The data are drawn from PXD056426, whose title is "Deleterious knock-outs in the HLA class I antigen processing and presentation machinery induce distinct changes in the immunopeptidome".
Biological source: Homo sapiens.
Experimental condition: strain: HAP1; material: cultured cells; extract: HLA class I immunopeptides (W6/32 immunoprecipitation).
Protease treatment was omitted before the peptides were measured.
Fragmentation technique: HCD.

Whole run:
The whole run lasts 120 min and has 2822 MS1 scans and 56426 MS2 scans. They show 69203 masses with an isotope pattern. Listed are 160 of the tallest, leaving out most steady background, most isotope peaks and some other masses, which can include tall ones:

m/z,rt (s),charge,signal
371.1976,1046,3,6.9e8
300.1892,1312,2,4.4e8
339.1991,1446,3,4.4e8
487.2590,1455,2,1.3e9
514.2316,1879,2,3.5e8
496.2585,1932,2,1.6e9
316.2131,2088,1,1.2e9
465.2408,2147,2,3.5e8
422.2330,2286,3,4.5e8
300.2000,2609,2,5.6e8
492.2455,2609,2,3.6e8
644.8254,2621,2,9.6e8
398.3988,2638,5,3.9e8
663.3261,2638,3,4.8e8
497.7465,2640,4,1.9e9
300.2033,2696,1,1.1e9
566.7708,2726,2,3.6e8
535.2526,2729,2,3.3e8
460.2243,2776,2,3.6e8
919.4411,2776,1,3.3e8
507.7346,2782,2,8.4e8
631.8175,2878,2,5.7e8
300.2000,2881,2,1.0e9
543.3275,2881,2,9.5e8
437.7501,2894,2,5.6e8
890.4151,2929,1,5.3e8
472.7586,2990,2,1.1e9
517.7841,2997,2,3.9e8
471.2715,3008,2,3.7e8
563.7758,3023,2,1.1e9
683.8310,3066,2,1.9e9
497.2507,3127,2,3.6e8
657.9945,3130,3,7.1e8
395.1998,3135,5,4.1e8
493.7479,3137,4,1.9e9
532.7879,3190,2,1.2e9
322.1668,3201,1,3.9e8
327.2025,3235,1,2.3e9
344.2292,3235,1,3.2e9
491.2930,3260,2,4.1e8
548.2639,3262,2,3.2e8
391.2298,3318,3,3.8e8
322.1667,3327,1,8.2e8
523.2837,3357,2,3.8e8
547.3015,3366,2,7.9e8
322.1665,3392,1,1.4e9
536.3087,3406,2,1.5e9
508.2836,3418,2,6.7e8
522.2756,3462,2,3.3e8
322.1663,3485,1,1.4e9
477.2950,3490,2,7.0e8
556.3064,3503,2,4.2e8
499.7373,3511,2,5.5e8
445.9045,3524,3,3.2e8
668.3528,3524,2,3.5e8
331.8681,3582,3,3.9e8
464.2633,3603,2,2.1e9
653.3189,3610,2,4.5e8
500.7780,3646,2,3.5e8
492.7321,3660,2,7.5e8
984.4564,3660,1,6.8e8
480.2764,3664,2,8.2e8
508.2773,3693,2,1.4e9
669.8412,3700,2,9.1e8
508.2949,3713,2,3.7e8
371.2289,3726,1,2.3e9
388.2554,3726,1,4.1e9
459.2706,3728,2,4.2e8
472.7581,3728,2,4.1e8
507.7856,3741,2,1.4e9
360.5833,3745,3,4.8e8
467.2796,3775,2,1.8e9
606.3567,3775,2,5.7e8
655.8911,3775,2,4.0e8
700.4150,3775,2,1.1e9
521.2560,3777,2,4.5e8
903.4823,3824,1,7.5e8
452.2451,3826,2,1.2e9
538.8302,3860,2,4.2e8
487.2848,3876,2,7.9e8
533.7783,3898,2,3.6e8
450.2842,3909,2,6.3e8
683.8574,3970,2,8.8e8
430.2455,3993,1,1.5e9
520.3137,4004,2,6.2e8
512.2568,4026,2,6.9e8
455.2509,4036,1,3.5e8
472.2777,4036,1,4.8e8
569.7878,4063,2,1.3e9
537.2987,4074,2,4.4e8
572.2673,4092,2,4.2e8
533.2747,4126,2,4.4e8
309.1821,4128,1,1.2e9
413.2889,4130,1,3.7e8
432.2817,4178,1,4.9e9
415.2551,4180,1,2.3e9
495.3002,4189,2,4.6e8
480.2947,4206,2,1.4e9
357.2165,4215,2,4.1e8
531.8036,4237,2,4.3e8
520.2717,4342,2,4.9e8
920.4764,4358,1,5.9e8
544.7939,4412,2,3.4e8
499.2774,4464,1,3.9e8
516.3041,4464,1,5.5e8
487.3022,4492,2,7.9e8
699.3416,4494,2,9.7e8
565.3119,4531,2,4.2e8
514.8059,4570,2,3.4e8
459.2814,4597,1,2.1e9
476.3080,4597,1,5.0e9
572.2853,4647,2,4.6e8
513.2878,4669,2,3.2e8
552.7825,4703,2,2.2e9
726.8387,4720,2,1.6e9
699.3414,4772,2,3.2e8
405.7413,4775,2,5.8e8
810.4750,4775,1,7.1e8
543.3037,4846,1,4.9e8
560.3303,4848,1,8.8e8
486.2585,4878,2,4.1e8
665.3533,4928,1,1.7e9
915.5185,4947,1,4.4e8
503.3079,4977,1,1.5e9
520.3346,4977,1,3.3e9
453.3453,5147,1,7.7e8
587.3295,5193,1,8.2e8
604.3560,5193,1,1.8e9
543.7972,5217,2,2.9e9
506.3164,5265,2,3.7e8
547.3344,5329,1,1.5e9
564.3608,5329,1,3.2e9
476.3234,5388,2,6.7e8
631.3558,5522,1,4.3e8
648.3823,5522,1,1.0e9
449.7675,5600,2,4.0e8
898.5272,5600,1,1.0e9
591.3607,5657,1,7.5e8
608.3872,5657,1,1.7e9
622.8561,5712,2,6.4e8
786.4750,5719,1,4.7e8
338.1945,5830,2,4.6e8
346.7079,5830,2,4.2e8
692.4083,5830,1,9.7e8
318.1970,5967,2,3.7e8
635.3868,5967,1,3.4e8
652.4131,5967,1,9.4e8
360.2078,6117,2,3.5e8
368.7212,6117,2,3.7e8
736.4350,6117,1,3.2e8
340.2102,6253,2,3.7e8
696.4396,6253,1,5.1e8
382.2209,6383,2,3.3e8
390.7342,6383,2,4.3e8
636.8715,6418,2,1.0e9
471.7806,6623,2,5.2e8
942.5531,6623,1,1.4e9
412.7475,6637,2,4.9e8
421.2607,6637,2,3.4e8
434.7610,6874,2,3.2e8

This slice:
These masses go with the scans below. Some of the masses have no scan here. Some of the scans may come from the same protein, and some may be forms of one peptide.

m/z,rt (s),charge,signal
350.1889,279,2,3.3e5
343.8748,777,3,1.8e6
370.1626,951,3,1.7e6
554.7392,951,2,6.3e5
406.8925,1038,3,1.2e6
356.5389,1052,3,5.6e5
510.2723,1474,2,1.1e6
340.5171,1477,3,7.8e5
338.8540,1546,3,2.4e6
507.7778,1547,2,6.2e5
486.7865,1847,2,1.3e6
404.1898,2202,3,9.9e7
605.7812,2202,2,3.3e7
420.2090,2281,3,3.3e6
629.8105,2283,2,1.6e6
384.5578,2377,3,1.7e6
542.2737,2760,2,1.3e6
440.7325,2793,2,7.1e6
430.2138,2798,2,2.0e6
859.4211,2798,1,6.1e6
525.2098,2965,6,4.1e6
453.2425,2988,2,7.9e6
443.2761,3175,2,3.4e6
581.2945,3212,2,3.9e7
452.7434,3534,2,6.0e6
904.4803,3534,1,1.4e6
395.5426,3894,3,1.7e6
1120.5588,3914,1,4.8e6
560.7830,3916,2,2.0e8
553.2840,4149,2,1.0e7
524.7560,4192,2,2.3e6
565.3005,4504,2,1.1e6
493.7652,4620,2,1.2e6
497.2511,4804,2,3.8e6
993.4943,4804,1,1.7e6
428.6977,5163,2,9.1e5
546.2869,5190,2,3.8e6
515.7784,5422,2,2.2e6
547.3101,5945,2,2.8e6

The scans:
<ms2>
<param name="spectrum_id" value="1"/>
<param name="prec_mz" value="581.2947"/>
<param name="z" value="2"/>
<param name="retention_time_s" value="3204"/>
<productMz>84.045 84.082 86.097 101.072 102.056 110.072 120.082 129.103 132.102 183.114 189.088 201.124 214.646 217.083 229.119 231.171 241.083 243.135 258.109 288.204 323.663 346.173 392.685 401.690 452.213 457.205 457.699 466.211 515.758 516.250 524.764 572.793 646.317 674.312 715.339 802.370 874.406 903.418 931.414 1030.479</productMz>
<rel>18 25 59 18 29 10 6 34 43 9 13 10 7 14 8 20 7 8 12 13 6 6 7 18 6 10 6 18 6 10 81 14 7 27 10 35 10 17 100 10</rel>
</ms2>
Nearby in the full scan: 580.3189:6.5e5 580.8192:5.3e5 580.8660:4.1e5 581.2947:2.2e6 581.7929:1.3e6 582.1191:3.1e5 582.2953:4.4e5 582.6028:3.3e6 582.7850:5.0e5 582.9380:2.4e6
Sequences that fit: {"SEDRSVQEVL": 0.99}
Fragment ions:
84.045	imm. E-H2O
86.097	imm. L/I
101.072	imm. Q
102.056	imm. E
132.102	y1
189.088	a2
201.124	internal-EV-CO
217.083	b2
229.119	internal-EV
231.171	y2
258.109	internal-QE
392.685	b7-H2O++
401.690	b7++
457.205	b8-H2O++
457.699	b8-NH3++
466.211	b8++
646.317	a6
674.312	b6
802.370	b7
903.418	a8
931.414	b8
1030.479	b9

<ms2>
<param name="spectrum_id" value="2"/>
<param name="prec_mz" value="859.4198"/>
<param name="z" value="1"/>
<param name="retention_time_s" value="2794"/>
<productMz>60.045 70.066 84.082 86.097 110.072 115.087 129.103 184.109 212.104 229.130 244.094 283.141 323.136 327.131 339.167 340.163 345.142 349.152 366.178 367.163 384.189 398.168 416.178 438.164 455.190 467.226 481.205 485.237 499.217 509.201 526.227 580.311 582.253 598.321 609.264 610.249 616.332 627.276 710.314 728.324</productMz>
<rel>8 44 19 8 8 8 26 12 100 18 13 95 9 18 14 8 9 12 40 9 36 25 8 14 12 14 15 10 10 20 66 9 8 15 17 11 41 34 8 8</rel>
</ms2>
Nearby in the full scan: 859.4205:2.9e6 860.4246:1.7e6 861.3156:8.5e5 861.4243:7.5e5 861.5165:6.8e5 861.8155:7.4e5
Sequences that fit: {"GADPNATTL": 0.99}
Fragment ions:
70.066	imm. P
86.097	imm. L/I
244.094	b3
283.141	internal-PNA
323.136	b4-H2O
327.131	internal-DPN
384.189	internal-PNAT
398.168	internal-ADPN
438.164	b5-NH3
455.190	b5
485.237	internal-PNATT
509.201	b6-NH3
526.227	b6
598.321	y6-H2O
609.264	b7-H2O
610.249	b7-NH3
616.332	y6
627.276	b7
710.314	b8-H2O
728.324	b8

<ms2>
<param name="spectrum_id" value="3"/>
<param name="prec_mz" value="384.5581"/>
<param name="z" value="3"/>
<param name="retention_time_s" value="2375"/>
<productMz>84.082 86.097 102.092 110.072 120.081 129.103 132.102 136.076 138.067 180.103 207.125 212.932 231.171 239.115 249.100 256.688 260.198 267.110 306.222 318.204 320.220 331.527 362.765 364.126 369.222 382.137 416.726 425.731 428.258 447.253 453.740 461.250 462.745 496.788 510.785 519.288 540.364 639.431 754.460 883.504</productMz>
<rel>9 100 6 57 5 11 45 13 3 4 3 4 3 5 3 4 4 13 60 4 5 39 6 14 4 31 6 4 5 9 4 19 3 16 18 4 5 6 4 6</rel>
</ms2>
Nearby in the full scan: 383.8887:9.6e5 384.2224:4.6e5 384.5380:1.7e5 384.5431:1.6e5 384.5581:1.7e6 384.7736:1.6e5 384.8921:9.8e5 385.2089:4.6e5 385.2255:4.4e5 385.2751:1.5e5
Sequences that fit: {"HEDLRKAAVL": 0.99}
Fragment ions:
84.082	imm. K-NH3
86.097	imm. L/I
110.072	imm. H
132.102	y1
231.171	y2
239.115	a2
249.100	b2-H2O
267.110	b2
364.126	b3-H2O
382.137	b3
416.726	b7-H2O++
425.731	b7++
461.250	b8++
510.785	b9++

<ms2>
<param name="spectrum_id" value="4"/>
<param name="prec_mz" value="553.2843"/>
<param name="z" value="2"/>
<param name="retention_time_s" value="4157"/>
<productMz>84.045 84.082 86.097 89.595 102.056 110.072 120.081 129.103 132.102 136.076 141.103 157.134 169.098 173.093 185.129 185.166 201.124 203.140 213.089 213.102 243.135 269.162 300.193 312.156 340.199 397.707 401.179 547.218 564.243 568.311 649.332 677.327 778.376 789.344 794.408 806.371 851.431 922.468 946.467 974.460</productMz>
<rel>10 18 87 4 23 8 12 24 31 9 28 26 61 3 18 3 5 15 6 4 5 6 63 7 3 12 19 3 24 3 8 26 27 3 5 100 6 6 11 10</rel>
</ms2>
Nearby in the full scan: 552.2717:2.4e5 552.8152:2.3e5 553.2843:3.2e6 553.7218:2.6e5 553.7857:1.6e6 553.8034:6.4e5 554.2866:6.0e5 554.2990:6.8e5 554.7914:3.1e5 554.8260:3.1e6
Sequences that fit: {"REDYIEPAL": 0.99}
Fragment ions:
84.045	imm. E-H2O
86.097	imm. L/I
102.056	imm. E
132.102	y1
136.076	imm. Y
141.103	internal-PA-CO
169.098	internal-PA
185.129	y2-H2O
203.140	y2
243.135	internal-IE
300.193	y3
401.179	b3
547.218	b4-NH3
564.243	b4
649.332	a5
677.327	b5
778.376	a6
789.344	b6-NH3
806.371	b6
946.467	a8
974.460	b8

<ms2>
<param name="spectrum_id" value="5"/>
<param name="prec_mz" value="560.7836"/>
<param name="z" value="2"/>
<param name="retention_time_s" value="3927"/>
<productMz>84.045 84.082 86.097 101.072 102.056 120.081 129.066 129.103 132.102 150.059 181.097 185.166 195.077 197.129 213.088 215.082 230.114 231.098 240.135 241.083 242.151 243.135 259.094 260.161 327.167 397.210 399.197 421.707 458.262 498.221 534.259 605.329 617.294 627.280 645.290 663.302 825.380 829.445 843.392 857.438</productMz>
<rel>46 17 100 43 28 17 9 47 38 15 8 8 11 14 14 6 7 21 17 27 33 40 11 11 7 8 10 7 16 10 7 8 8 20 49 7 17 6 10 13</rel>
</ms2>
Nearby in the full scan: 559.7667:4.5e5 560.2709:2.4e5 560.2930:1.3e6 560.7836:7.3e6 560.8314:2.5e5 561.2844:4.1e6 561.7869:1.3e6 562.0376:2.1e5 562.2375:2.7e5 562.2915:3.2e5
Sequences that fit: {"EEEKFPTQL": 0.99}
Fragment ions:
84.045	imm. E-H2O
84.082	imm. K-NH3
86.097	imm. L/I
101.072	imm. Q
102.056	a1
120.081	imm. F
132.102	y1
230.114	internal-TQ
231.098	a2
241.083	b2-H2O
242.151	y2-H2O
243.135	y2-NH3
259.094	b2
260.161	y2
327.167	internal-PTQ
458.262	y4
498.221	b4-H2O
534.259	internal-EEKF
605.329	y5
645.290	b5-H2O
663.302	b5
843.392	b7-H2O

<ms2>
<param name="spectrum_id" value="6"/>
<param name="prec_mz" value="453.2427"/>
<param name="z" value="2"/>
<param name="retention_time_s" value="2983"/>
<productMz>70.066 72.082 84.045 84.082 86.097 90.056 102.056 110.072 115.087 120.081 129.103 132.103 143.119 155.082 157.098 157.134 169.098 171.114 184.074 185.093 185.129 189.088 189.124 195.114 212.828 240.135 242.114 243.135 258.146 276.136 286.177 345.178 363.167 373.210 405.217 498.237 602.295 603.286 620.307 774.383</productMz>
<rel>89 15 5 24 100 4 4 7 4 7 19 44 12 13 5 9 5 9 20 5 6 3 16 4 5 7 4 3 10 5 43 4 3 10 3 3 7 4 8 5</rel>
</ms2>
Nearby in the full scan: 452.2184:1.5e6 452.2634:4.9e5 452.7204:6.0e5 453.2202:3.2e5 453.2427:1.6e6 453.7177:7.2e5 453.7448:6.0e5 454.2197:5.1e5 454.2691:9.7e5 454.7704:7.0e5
Sequences that fit: {"KEFQSPGL": 0.99}
Fragment ions:
70.066	imm. P
84.045	imm. E-H2O
84.082	imm. K-NH3
86.097	imm. L/I
102.056	imm. E
120.081	imm. F
132.103	y1
155.082	internal-PG
157.098	internal-SP-CO
171.114	y2-H2O
185.093	internal-SP
189.124	y2
240.135	b2-H2O
242.114	internal-SPG
258.146	b2
276.136	internal-FQ
286.177	y3
363.167	internal-FQS
373.210	y4
405.217	b3
602.295	b5-H2O
603.286	b5-NH3
620.307	b5
774.383	b7

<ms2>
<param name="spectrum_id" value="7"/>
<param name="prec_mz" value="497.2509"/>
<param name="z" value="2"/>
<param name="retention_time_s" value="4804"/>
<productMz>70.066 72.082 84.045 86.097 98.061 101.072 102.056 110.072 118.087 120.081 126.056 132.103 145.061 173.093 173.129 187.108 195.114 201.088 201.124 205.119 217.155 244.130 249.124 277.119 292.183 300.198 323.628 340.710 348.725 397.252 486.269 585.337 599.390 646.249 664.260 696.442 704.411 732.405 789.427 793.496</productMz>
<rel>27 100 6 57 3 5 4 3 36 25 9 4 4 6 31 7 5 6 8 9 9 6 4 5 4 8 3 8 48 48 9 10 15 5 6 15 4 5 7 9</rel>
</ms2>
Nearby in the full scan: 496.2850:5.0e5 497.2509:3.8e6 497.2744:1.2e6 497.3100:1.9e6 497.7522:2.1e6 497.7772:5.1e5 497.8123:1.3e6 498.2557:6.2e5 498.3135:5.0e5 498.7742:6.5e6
Sequences that fit: {"FEDGSQLVV": 0.98}
Fragment ions:
72.082	imm. V
84.045	imm. E-H2O
86.097	imm. L/I
101.072	imm. Q
102.056	imm. E
118.087	y1
120.081	imm. F
145.061	internal-GS
217.155	y2
249.124	a2
277.119	b2
646.249	b6-H2O
664.260	b6

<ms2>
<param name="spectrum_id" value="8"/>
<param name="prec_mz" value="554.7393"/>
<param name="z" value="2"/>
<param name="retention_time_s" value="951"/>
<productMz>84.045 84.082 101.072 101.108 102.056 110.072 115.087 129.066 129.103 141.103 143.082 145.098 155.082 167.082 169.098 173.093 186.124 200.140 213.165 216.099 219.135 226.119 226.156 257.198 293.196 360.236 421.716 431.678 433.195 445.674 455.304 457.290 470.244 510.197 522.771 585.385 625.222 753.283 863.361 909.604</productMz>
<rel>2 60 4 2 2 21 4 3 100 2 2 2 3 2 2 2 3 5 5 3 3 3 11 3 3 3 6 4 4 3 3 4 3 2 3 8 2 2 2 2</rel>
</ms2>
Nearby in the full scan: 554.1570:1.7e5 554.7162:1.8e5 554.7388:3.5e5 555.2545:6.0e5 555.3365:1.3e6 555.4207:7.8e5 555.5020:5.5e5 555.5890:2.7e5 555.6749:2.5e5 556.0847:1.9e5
Sequences that fit: {"NEHEDQHSL": 0.90}
Fragment ions:
84.045	imm. E-H2O
101.072	imm. Q
102.056	imm. E
110.072	imm. H
216.099	a2
219.135	y2
433.195	y7++
445.674	b7++
510.197	b4
625.222	b5
753.283	b6

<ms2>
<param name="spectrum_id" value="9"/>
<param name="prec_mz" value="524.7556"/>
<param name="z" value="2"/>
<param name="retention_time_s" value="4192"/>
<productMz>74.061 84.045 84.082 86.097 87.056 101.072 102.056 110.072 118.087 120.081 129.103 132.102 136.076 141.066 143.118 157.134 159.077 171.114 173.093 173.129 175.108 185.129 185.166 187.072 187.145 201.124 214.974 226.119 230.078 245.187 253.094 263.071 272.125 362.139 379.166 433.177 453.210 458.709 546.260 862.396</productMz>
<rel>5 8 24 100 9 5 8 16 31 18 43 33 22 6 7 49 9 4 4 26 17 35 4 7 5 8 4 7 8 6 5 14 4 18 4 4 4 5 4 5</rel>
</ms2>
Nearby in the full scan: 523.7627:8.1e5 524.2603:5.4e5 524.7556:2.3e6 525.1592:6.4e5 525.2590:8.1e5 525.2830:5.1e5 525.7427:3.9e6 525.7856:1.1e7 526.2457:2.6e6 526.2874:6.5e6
Sequences that fit: {"ALVDM[Oxidation]VNDGV": 0.90}
Fragment ions:
86.097	imm. L/I
87.056	imm. N
118.087	y1
157.134	a2
175.108	y2
185.129	b2
230.078	internal-ND
263.071	internal-DM[Oxidation]
272.125	y3-H2O
362.139	internal-VDM[Oxidation]
546.260	b5

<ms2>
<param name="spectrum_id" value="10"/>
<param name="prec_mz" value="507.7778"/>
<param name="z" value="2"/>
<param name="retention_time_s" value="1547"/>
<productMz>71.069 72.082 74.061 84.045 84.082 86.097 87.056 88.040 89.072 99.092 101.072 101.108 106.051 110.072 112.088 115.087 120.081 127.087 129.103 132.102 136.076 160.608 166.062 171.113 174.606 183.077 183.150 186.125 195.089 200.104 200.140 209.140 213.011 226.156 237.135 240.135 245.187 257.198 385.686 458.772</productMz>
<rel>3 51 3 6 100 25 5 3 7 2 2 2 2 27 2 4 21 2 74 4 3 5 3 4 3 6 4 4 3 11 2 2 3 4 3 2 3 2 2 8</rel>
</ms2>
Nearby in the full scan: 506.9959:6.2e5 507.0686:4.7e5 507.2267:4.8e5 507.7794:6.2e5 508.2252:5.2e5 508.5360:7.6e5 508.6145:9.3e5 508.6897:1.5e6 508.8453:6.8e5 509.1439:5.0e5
Sequences that fit: {"AQM[Oxidation]GHTKIL": 0.45}
Fragment ions:
74.061	imm. T
84.045	imm. Q-NH3
84.082	imm. K-NH3
86.097	imm. L/I
101.072	imm. Q
101.108	imm. K
110.072	imm. H
132.102	y1
183.077	b2-NH3
200.104	b2
245.187	y2
385.686	b7++

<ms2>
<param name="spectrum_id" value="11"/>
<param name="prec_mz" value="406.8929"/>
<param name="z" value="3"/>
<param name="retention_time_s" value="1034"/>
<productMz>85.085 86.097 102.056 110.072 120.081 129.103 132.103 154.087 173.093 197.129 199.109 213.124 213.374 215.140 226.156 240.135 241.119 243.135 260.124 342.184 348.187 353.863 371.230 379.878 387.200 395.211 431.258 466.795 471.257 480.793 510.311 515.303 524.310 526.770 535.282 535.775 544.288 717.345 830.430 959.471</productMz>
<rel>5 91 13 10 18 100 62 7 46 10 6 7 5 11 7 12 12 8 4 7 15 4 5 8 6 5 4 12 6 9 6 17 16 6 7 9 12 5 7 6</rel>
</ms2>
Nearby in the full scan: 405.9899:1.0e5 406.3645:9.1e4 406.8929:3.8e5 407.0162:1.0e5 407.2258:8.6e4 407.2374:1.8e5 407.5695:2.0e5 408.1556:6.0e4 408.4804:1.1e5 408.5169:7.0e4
Sequences that fit: {"KEIKEKDSEL": 0.60}
Fragment ions:
86.097	imm. L/I
102.056	imm. E
132.103	y1
240.135	b2-H2O
241.119	b2-NH3
243.135	y2-H2O
371.230	b3
471.257	b8-NH3++
535.282	b9-H2O++
535.775	b9-NH3++
544.288	b9++
830.430	y7-H2O

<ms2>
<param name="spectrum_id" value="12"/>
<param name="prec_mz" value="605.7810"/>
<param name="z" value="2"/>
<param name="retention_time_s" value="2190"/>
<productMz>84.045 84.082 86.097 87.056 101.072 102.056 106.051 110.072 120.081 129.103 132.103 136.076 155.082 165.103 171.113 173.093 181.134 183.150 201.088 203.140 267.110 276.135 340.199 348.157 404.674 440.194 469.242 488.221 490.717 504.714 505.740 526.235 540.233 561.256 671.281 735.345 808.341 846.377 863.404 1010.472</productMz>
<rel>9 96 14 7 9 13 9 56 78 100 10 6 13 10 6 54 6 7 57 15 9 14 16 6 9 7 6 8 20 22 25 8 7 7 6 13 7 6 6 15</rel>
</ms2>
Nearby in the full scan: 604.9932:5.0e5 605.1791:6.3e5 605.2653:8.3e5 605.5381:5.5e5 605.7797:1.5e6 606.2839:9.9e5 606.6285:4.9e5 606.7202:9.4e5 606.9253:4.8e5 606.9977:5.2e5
Sequences that fit: {"AEFQEHEHAL": 0.99}
Fragment ions:
84.045	imm. E-H2O
86.097	imm. L/I
101.072	imm. Q
102.056	imm. E
110.072	imm. H
120.081	imm. F
132.103	y1
173.093	a2
201.088	b2
203.140	y2
267.110	internal-EH
276.135	internal-FQ
340.199	y3
348.157	b3
469.242	y4
504.714	b8++
505.740	y8++
540.233	b9++
561.256	y9-H2O++
735.345	y6
846.377	y7-NH3
863.404	y7
1010.472	y8

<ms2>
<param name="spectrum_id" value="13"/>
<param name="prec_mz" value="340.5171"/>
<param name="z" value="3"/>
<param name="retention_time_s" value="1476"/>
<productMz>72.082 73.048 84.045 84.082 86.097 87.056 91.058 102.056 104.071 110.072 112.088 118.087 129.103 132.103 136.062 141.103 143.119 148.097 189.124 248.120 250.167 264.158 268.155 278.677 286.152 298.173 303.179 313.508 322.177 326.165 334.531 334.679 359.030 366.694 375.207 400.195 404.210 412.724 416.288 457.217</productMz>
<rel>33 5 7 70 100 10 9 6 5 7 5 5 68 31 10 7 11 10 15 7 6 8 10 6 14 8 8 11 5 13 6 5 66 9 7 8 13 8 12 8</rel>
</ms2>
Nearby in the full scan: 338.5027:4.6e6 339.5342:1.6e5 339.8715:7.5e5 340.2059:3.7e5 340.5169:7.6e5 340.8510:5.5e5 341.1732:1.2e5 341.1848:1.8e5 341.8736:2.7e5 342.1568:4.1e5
Sequences that fit: {"RENGM[Oxidation]KVGL": 0.99}
Fragment ions:
72.082	imm. V
84.045	imm. E-H2O
84.082	imm. K-NH3
86.097	imm. L/I
87.056	imm. N
102.056	imm. E
112.088	imm. R-NH3
132.103	y1
189.124	y2
286.152	b2
375.207	internal-M[Oxidation]KV
400.195	b3
416.288	y4
457.217	b4

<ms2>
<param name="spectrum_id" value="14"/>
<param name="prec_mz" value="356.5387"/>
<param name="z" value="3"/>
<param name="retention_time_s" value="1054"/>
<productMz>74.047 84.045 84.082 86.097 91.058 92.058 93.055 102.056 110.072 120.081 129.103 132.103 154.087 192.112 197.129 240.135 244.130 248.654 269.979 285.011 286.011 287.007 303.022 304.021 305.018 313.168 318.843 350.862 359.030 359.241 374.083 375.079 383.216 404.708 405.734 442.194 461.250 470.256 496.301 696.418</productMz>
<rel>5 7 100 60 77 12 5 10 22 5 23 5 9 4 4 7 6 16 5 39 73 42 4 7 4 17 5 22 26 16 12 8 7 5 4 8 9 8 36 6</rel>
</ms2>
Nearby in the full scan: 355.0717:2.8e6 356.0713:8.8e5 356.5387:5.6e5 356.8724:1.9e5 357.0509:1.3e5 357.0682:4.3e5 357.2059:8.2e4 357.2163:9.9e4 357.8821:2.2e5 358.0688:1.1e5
Sequences that fit: {"KENSLHRAL": 0.99}
Fragment ions:
84.045	imm. E-H2O
84.082	imm. K-NH3
86.097	imm. L/I
102.056	imm. E
110.072	imm. H
132.103	y1
240.135	b2-H2O
248.654	y4++
350.862	precursor-NH3+++
359.241	y3
405.734	y7++
442.194	b4-NH3
461.250	y8-H2O++
470.256	y8++
496.301	y4
696.418	y6

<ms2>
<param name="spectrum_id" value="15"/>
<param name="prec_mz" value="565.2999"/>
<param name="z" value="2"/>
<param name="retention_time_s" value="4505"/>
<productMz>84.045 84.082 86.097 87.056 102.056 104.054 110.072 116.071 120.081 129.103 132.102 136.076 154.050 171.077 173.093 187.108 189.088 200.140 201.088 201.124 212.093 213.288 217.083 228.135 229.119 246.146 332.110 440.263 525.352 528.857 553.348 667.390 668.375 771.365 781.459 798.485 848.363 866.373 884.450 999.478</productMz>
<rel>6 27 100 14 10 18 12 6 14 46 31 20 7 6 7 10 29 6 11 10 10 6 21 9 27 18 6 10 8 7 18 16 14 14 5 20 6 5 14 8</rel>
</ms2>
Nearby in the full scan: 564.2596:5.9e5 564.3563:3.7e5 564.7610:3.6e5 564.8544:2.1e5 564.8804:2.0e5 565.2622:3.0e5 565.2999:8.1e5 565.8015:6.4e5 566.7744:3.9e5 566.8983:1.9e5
Sequences that fit: {"SEDPRSVINL": 0.99}
Fragment ions:
84.045	imm. E-H2O
86.097	imm. L/I
87.056	imm. N
102.056	imm. E
132.102	y1
187.108	internal-SV
189.088	a2
217.083	b2
228.135	y2-H2O
229.119	y2-NH3
246.146	y2
332.110	b3
440.263	internal-PRSV
553.348	internal-PRSVI
667.390	internal-PRSVIN
771.365	b7
781.459	y7-NH3
798.485	y7
884.450	b8

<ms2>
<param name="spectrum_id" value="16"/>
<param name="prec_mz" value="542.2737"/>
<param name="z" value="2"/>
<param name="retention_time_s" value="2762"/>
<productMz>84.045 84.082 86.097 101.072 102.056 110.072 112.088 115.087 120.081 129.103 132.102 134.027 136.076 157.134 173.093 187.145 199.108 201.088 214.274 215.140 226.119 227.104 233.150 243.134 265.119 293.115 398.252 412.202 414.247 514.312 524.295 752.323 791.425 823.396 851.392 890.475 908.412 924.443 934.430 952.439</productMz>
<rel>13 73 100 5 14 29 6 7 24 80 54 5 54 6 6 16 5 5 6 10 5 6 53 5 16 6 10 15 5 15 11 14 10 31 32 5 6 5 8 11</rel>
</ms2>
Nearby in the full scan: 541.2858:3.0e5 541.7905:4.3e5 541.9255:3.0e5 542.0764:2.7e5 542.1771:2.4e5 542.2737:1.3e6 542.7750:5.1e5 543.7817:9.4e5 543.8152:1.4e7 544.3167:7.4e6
Sequences that fit: {"YEERSSVTI": 0.95}
Fragment ions:
84.045	imm. E-H2O
86.097	imm. L/I
102.056	imm. E
112.088	imm. R-NH3
132.102	y1
136.076	imm. Y
215.140	y2-H2O
233.150	y2
265.119	a2
293.115	b2
752.323	b6
791.425	y7
823.396	a7
851.392	b7
924.443	a8
934.430	b8-H2O
952.439	b8

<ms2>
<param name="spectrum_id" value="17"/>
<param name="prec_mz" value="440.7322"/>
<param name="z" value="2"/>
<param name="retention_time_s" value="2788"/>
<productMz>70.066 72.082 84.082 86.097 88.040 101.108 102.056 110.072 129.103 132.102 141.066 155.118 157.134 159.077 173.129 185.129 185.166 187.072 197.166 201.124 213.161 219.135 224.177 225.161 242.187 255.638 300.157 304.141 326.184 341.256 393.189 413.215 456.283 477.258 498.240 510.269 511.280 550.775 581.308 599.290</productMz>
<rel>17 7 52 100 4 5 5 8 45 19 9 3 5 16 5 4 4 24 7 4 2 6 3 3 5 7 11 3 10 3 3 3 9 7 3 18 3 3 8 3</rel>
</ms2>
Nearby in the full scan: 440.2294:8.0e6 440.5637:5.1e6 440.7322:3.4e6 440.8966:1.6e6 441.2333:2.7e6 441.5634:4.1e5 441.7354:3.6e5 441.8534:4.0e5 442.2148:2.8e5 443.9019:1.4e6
Sequences that fit: {"GELAPSHGL": 0.99}
Fragment ions:
70.066	imm. P
86.097	imm. L/I
102.056	imm. E
110.072	imm. H
132.102	y1
157.134	internal-LA-CO
159.077	a2
185.129	internal-LA
187.072	b2
255.638	y5++
300.157	b3
326.184	y3
393.189	internal-APSH
413.215	y4
510.269	y5
581.308	y6

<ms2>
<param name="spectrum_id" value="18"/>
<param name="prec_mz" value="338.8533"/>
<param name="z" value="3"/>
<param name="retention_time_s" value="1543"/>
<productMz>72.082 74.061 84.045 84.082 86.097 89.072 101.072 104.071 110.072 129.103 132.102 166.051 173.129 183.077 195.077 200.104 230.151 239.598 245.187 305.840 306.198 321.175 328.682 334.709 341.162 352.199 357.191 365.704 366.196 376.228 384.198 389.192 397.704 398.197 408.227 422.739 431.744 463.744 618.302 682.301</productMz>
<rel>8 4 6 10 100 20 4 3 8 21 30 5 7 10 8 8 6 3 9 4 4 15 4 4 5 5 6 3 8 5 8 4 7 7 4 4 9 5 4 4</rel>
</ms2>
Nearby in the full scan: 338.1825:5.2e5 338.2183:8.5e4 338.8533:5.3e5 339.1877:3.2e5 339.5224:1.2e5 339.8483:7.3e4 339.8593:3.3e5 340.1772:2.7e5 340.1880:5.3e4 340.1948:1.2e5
Sequences that fit: {"AQM[Oxidation]GHTKIL": 0.99}
Fragment ions:
74.061	imm. T
84.045	imm. Q-NH3
84.082	imm. K-NH3
86.097	imm. L/I
101.072	imm. Q
110.072	imm. H
132.102	y1
183.077	b2-NH3
200.104	b2
230.151	internal-TK
245.187	y2
306.198	y5++
334.709	y6++
376.228	y7-CH4SO++
408.227	y7++
463.744	y8-NH3++

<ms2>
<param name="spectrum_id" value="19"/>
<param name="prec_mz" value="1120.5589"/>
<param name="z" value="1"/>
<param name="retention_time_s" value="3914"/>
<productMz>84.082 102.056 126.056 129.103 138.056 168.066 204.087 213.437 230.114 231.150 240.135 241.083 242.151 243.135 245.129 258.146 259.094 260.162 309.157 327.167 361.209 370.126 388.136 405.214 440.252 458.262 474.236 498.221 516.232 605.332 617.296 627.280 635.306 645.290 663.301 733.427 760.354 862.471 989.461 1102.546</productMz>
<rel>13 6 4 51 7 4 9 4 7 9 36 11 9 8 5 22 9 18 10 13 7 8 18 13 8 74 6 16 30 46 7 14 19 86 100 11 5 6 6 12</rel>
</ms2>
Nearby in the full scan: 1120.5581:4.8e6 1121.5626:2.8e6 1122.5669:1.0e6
Same neutral mass as scan 5, at another charge and at about the same time. The peaks in common include scan 5's b2, b5, y2, y4 and y5.
Sequences that fit: {"EEEKFPTQL": 0.99}
Fragment ions:
84.082	imm. K-NH3
102.056	a1
230.114	internal-TQ
240.135	internal-EK-H2O
242.151	y2-H2O
245.129	internal-FP
258.146	internal-EK
259.094	b2
260.162	y2
309.157	internal-PTQ-H2O
327.167	internal-PTQ
361.209	y3
388.136	b3
405.214	internal-EKF
440.252	y4-H2O
458.262	y4
474.236	internal-FPTQ
498.221	b4-H2O
516.232	b4
605.332	y5
635.306	a5
645.290	b5-H2O
663.301	b5
733.427	y6
760.354	b6
862.471	y7
989.461	b8
1102.546	precursor-H2O

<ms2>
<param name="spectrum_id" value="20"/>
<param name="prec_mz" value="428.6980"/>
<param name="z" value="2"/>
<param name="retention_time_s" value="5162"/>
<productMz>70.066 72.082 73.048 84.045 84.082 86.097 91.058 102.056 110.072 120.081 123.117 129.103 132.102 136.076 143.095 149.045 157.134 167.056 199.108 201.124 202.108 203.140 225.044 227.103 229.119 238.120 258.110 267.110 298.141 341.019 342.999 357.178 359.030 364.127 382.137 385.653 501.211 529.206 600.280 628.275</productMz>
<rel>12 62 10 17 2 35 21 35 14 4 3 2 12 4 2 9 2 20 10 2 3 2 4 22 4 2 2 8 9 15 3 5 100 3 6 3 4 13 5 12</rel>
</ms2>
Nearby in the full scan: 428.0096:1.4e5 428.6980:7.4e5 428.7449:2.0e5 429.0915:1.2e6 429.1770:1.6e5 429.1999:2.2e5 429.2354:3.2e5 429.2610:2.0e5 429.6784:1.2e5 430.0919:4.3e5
Sequences that fit: unidentified

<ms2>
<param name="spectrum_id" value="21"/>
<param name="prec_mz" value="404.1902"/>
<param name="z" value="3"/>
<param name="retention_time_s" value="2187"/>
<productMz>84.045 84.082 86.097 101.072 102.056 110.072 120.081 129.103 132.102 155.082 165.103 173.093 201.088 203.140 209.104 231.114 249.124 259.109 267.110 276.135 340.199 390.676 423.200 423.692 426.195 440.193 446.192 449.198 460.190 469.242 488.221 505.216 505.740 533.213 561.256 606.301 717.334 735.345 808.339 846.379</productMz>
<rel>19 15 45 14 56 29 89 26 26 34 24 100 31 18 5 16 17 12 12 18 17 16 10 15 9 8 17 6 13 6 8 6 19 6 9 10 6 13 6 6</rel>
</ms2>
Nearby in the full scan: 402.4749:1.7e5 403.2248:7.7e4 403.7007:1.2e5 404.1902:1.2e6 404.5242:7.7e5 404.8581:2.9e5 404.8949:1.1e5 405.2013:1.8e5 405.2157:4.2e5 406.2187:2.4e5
Same neutral mass as scan 12, at another charge and at about the same time. Recurring here: that scan's b2, y1, y2, y3, y4, y6 and y8++.
Sequences that fit: {"AEFQEHEHAL": 0.99}
Fragment ions:
84.045	imm. E-H2O
86.097	imm. L/I
101.072	imm. Q
102.056	imm. E
110.072	imm. H
120.081	imm. F
132.102	y1
173.093	a2
201.088	b2
203.140	y2
209.104	internal-HA
267.110	internal-EH
276.135	internal-FQ
340.199	y3
423.200	y7-H2O++
423.692	y7-NH3++
469.242	y4
505.740	y8++
533.213	internal-EHEH
561.256	y9-H2O++
606.301	y5
717.334	y6-H2O
735.345	y6
846.379	y7-NH3

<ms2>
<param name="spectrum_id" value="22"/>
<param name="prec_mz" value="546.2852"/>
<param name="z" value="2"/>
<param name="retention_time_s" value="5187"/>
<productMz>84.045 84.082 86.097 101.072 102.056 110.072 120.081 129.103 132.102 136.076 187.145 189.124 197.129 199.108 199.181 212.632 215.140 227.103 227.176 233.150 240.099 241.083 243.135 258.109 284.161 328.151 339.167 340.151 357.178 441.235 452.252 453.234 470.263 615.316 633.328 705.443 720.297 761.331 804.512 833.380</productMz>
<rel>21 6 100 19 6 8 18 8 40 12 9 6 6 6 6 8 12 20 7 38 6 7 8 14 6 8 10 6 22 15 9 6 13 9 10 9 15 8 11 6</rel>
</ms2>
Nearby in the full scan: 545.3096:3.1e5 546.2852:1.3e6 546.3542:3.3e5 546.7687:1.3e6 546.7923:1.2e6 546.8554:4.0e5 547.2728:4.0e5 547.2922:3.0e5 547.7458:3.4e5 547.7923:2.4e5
Sequences that fit: {"QEVIYPETL": 0.99}
Fragment ions:
84.045	imm. E-H2O
86.097	imm. L/I
101.072	a1
102.056	imm. E
132.102	y1
136.076	imm. Y
199.108	internal-PE-CO
215.140	y2-H2O
227.103	internal-PE
233.150	y2
240.099	b2-H2O
241.083	b2-NH3
258.109	b2
328.151	internal-PET
339.167	b3-H2O
340.151	b3-NH3
357.178	b3
441.235	y4-H2O
452.252	b4-H2O
453.234	b4-NH3
470.263	b4
615.316	b5-H2O
633.328	b5

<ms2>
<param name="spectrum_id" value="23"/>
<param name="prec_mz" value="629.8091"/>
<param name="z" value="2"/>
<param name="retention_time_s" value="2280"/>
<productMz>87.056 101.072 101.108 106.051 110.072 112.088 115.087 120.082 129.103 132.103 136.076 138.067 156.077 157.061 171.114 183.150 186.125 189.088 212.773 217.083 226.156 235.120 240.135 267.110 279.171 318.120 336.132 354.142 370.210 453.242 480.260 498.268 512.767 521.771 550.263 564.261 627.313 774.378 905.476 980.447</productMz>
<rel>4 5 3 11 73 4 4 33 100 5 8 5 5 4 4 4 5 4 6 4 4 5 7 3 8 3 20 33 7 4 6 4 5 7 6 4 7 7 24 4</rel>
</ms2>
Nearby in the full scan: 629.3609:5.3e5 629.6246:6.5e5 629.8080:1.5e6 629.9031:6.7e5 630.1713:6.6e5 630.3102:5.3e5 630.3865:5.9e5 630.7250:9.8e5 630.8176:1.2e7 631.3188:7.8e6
Sequences that fit: {"SEHPGSKQEFL": 0.90}
Fragment ions:
101.072	imm. Q
101.108	imm. K
110.072	imm. H
120.082	imm. F
132.103	y1
189.088	a2
217.083	b2
235.120	internal-HP
267.110	internal-EH
279.171	y2
336.132	b3-H2O
354.142	b3
370.210	internal-PGSK
453.242	y8++
498.268	internal-PGSKQ
512.767	y9-H2O++
521.771	y9++
564.261	b10++
627.313	internal-PGSKQE
905.476	y8
980.447	b9

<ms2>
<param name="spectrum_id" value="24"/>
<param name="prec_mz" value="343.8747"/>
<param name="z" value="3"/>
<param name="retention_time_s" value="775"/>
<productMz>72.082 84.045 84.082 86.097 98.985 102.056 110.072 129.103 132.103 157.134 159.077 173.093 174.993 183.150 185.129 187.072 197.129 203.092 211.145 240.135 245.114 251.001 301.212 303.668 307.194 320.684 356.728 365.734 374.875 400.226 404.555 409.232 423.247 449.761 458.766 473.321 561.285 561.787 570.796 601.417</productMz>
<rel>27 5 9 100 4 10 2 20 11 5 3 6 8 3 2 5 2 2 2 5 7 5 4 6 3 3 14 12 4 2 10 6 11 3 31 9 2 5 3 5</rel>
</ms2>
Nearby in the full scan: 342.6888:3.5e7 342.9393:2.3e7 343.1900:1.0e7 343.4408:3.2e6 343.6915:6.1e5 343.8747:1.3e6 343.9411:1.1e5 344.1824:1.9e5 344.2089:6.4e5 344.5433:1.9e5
Sequences that fit: {"IADEKARKV": 0.99}
Fragment ions:
72.082	imm. V
84.045	imm. E-H2O
84.082	imm. K-NH3
86.097	imm. L/I
102.056	imm. E
157.134	a2
159.077	internal-AD-CO
185.129	b2
187.072	internal-AD
301.212	y5++
356.728	y6-H2O++
365.734	y6++
423.247	y7++
449.761	y8-H2O++
458.766	y8++
473.321	y4
601.417	y5

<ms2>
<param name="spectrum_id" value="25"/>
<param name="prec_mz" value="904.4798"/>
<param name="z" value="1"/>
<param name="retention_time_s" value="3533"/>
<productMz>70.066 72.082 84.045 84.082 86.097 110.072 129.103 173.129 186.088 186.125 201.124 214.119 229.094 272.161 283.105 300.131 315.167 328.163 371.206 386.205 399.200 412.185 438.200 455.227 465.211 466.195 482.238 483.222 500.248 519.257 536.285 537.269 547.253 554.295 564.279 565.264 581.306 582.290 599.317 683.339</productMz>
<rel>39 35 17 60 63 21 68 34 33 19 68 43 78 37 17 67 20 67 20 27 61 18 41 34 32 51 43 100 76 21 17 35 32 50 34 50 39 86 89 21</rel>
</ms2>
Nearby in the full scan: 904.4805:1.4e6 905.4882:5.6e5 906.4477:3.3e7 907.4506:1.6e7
Sequences that fit: {"SLANNVTSV": 0.99}
Fragment ions:
72.082	imm. V
86.097	imm. L/I
173.129	a2
186.088	internal-AN
186.125	internal-NV-CO
201.124	b2
214.119	internal-NV
229.094	internal-NN
272.161	b3
300.131	internal-ANN
315.167	internal-NVT
328.163	internal-NNV
386.205	b4
399.200	internal-ANNV
482.238	b5-H2O
483.222	b5-NH3
500.248	b5
581.306	b6-H2O
582.290	b6-NH3
599.317	b6
683.339	b7-NH3

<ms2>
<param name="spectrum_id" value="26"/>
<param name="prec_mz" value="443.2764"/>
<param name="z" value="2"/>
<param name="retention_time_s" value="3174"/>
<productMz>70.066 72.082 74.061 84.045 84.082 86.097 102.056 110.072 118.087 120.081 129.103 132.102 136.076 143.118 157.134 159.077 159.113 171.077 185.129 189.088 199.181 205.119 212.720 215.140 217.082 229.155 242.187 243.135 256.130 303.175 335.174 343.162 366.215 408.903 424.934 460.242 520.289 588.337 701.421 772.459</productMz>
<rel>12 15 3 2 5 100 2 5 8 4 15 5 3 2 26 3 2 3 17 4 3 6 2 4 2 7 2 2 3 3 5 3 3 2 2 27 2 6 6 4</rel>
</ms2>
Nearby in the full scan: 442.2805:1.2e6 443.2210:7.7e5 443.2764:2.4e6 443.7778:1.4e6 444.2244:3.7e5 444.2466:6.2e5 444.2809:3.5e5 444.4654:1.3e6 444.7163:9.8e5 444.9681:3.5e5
Sequences that fit: {"LAIKPGTSV": 0.99}
Fragment ions:
70.066	imm. P
72.082	imm. V
74.061	imm. T
84.082	imm. K-NH3
86.097	imm. L/I
118.087	y1
157.134	a2
159.077	internal-GT
171.077	internal-TS-H2O
185.129	b2
189.088	internal-TS
205.119	y2
242.187	internal-IK
256.130	internal-PGT
343.162	internal-PGTS
460.242	y5
588.337	y6
701.421	y7
772.459	y8

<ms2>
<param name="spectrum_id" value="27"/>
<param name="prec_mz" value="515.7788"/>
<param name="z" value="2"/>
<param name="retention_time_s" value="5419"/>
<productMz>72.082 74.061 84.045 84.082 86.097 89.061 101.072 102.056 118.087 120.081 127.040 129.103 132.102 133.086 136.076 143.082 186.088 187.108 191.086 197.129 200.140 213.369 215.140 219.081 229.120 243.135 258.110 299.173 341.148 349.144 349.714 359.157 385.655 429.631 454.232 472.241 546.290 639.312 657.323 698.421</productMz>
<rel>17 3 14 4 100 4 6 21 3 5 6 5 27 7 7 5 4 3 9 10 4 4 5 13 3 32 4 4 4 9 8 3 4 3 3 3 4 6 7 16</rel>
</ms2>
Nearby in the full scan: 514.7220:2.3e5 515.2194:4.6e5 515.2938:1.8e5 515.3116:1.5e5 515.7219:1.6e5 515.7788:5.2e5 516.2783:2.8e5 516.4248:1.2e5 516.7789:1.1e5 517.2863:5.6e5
Sequences that fit: {"QETIGQIEL": 0.99}
Fragment ions:
74.061	imm. T
84.045	imm. E-H2O
86.097	imm. L/I
101.072	a1
102.056	imm. E
132.102	y1
186.088	internal-GQ
197.129	internal-TI-H2O
215.140	internal-TI
243.135	y2-H2O
258.110	b2
299.173	internal-IGQ
341.148	b3-H2O
359.157	b3
454.232	b4-H2O
472.241	b4
639.312	b6-H2O
657.323	b6

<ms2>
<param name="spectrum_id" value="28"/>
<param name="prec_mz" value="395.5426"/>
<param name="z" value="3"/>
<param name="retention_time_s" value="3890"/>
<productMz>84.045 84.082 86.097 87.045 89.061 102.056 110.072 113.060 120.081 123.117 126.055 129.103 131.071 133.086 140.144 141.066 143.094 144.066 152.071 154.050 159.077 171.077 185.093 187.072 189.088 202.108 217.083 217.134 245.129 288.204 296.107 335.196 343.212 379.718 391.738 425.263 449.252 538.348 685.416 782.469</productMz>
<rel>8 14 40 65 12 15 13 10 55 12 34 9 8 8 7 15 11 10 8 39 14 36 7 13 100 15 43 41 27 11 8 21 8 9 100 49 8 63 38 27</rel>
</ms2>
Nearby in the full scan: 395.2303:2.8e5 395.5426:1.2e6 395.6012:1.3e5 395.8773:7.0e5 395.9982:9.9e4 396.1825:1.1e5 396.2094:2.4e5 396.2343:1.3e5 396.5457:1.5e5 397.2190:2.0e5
Sequences that fit: {"SEADPFLHRL": 0.99}
Fragment ions:
84.045	imm. E-H2O
86.097	imm. L/I
102.056	imm. E
110.072	imm. H
120.081	imm. F
159.077	internal-AD-CO
187.072	internal-AD
189.088	a2
217.083	b2
217.134	internal-PF-CO
245.129	internal-PF
288.204	y2
343.212	y5++
391.738	y6++
425.263	y3
449.252	y7++
538.348	y4
685.416	y5
782.469	y6

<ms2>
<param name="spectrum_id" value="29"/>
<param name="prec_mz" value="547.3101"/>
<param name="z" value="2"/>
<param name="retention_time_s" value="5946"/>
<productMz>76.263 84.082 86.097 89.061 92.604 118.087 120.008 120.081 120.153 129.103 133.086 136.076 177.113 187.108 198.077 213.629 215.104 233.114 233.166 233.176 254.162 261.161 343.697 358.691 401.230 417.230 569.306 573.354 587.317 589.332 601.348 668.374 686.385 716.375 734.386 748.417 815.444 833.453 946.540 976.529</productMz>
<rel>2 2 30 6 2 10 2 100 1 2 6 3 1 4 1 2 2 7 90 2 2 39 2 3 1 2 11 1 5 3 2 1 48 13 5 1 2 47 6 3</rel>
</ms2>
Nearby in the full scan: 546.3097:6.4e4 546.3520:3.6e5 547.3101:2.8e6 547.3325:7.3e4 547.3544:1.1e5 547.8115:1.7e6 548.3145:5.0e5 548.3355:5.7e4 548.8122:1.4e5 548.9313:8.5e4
Sequences that fit: {"FLFPRSIDV": 0.99}
Fragment ions:
86.097	imm. L/I
118.087	y1
120.081	imm. F
215.104	y2-H2O
233.114	y2
233.166	a2
254.162	internal-PR
261.161	b2
343.697	y6++
401.230	internal-FPR
417.230	y7++
569.306	internal-PRSID
589.332	y5
668.374	y6-H2O
686.385	y6
748.417	b6
815.444	y7-H2O
833.453	y7
946.540	y8
976.529	b8

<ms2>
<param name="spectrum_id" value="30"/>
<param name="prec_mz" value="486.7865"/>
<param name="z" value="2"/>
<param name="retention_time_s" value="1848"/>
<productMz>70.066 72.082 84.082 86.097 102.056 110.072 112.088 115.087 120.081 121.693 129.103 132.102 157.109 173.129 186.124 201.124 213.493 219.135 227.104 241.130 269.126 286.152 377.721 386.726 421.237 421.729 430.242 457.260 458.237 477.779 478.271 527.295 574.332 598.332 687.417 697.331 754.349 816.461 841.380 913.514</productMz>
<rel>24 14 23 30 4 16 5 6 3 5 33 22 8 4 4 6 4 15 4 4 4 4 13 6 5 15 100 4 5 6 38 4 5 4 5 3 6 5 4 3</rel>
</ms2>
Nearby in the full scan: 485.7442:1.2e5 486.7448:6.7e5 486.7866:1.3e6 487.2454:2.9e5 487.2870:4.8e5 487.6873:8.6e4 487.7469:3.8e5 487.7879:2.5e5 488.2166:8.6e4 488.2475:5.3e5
Sequences that fit: {"RELGAARSL": 0.98}
Fragment ions:
86.097	imm. L/I
102.056	imm. E
112.088	imm. R-NH3
132.102	y1
201.124	y2-H2O
219.135	y2
269.126	b2-NH3
286.152	b2
377.721	b7++
421.237	b8++
477.779	precursor-H2O++
478.271	precursor-NH3++
527.295	b5
574.332	y6
598.332	b6
687.417	y7
816.461	y8

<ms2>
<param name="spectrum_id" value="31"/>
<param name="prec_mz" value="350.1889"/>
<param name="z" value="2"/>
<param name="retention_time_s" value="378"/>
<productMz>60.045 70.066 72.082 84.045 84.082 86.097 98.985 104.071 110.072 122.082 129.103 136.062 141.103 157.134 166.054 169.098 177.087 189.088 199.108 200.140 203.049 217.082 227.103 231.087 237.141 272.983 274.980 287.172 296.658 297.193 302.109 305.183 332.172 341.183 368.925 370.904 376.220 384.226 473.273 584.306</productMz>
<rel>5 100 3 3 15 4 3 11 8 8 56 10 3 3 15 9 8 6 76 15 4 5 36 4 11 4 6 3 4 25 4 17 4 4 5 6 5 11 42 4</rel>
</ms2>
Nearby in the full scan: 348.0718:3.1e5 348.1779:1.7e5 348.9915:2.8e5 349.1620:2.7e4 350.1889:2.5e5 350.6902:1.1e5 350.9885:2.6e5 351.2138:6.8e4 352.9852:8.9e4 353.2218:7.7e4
Sequences that fit: no confident match

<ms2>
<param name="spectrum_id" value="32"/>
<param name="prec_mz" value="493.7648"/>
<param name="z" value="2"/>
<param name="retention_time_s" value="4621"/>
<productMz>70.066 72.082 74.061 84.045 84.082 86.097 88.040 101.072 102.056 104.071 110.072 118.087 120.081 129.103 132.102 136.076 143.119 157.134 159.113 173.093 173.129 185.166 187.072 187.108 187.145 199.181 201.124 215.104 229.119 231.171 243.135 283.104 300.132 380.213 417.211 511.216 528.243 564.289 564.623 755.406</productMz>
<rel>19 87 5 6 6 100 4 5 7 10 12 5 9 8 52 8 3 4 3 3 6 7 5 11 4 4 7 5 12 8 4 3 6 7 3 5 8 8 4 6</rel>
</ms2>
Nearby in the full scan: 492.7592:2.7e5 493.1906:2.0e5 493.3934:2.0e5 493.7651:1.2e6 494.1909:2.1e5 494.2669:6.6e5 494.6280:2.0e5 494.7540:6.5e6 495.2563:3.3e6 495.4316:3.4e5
Sequences that fit: {"VENGQIDVL": 0.99}
Fragment ions:
72.082	imm. V
84.045	imm. E-H2O
86.097	imm. L/I
88.040	imm. D
101.072	imm. Q
102.056	imm. E
132.102	y1
187.108	internal-DV-CO
201.124	a2
215.104	internal-DV
229.119	b2
231.171	y2
300.132	internal-NGQ
511.216	b5-NH3
528.243	b5

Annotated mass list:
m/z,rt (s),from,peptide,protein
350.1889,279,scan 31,unknown,-
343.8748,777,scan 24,IADEKARKV,ERVK-7 (or a close relative)
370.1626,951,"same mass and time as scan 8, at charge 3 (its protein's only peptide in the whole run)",NEHEDQHSL,ARHGEF28 (rests on one peptide)
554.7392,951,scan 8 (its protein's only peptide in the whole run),NEHEDQHSL,ARHGEF28 (rests on one peptide)
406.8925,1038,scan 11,KEIKEKDSEL (uncertain),"SMC1A, if the peptide is right"
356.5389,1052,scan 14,KENSLHRAL,SMU1
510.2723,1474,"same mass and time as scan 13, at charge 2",RENGM[Oxidation]KVGL,RPE (or a close relative)
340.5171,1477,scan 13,RENGM[Oxidation]KVGL,RPE (or a close relative)
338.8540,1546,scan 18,AQM[Oxidation]GHTKIL,ASB3
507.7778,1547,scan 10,AQM[Oxidation]GHTKIL (only a guess),"ASB3, if the peptide is right"
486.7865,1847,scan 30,RELGAARSL,SMU1
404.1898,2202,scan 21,AEFQEHEHAL,RBM28
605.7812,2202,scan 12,AEFQEHEHAL,RBM28
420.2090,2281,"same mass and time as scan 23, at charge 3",SEHPGSKQEFL,G2E3
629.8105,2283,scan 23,SEHPGSKQEFL,G2E3
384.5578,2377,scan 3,HEDLRKAAVL,ARL5B
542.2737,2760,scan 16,YEERSSVTI,TMEM9B
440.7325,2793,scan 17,GELAPSHGL,ABCC4
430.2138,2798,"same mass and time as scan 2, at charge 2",GADPNATTL,ASB3
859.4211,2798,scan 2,GADPNATTL,ASB3
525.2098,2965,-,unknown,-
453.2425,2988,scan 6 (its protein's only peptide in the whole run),KEFQSPGL,SMIM8 (rests on one peptide)
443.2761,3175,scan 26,LAIKPGTSV,RPE (or a close relative)
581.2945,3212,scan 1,SEDRSVQEVL,ORC4
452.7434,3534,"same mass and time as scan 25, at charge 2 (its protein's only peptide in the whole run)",SLANNVTSV,DCBLD2 (rests on one peptide)
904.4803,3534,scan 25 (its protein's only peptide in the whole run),SLANNVTSV,DCBLD2 (rests on one peptide)
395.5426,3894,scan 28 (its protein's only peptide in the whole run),SEADPFLHRL,CABP1 (rests on one peptide)
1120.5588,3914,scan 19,EEEKFPTQL,SMU1
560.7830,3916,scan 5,EEEKFPTQL,SMU1
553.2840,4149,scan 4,REDYIEPAL,KDM4A
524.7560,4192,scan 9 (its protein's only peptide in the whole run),ALVDM[Oxidation]VNDGV,GSTP1 (rests on one peptide)
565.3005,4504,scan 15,SEDPRSVINL,RPE (or a close relative)
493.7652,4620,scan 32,VENGQIDVL,ASB3
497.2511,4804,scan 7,FEDGSQLVV,KDM4A
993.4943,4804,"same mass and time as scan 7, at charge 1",FEDGSQLVV,KDM4A
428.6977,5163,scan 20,unknown,-
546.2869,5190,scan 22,QEVIYPETL,ERVK-7 (or a close relative)
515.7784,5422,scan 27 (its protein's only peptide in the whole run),QETIGQIEL,IFFO2 (rests on one peptide)
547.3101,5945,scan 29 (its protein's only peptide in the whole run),FLFPRSIDV,TMEM106B (rests on one peptide)

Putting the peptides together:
- Scans 2, 18 and 32: 3 peptides of Ankyrin repeat and SOCS box protein 3 (ASB3, Q9Y575). These scans cover residues 102-110, 120-128 and 255-263 of its 518 residues. Scan 10 may belong here too.
- Scans 4 and 7: 2 peptides of Lysine-specific demethylase 4A (KDM4A, O75164). These scans cover residues 990-998 and 1050-1058 of its 1064 residues.
- Scans 5, 14, 19 and 30: 3 peptides of WD40 repeat-containing protein SMU1 (SMU1, Q2TAY7). These scans cover residues 19-27, 88-96 and 197-205 of its 513 residues.
- Scans 13, 15 and 26: 3 peptides of Ribulose-phosphate 3-epimerase (RPE, Q96AT9). These scans cover residues 109-125 and 203-212 of its 228 residues. Each could also come from a close relative.
- Scans 22 and 24: 2 peptides of Endogenous retrovirus group K member 7 Gag polyprotein (ERVK-7, P63130). These scans cover residues 153-161 and 466-474 of its 666 residues. Each could also come from a close relative.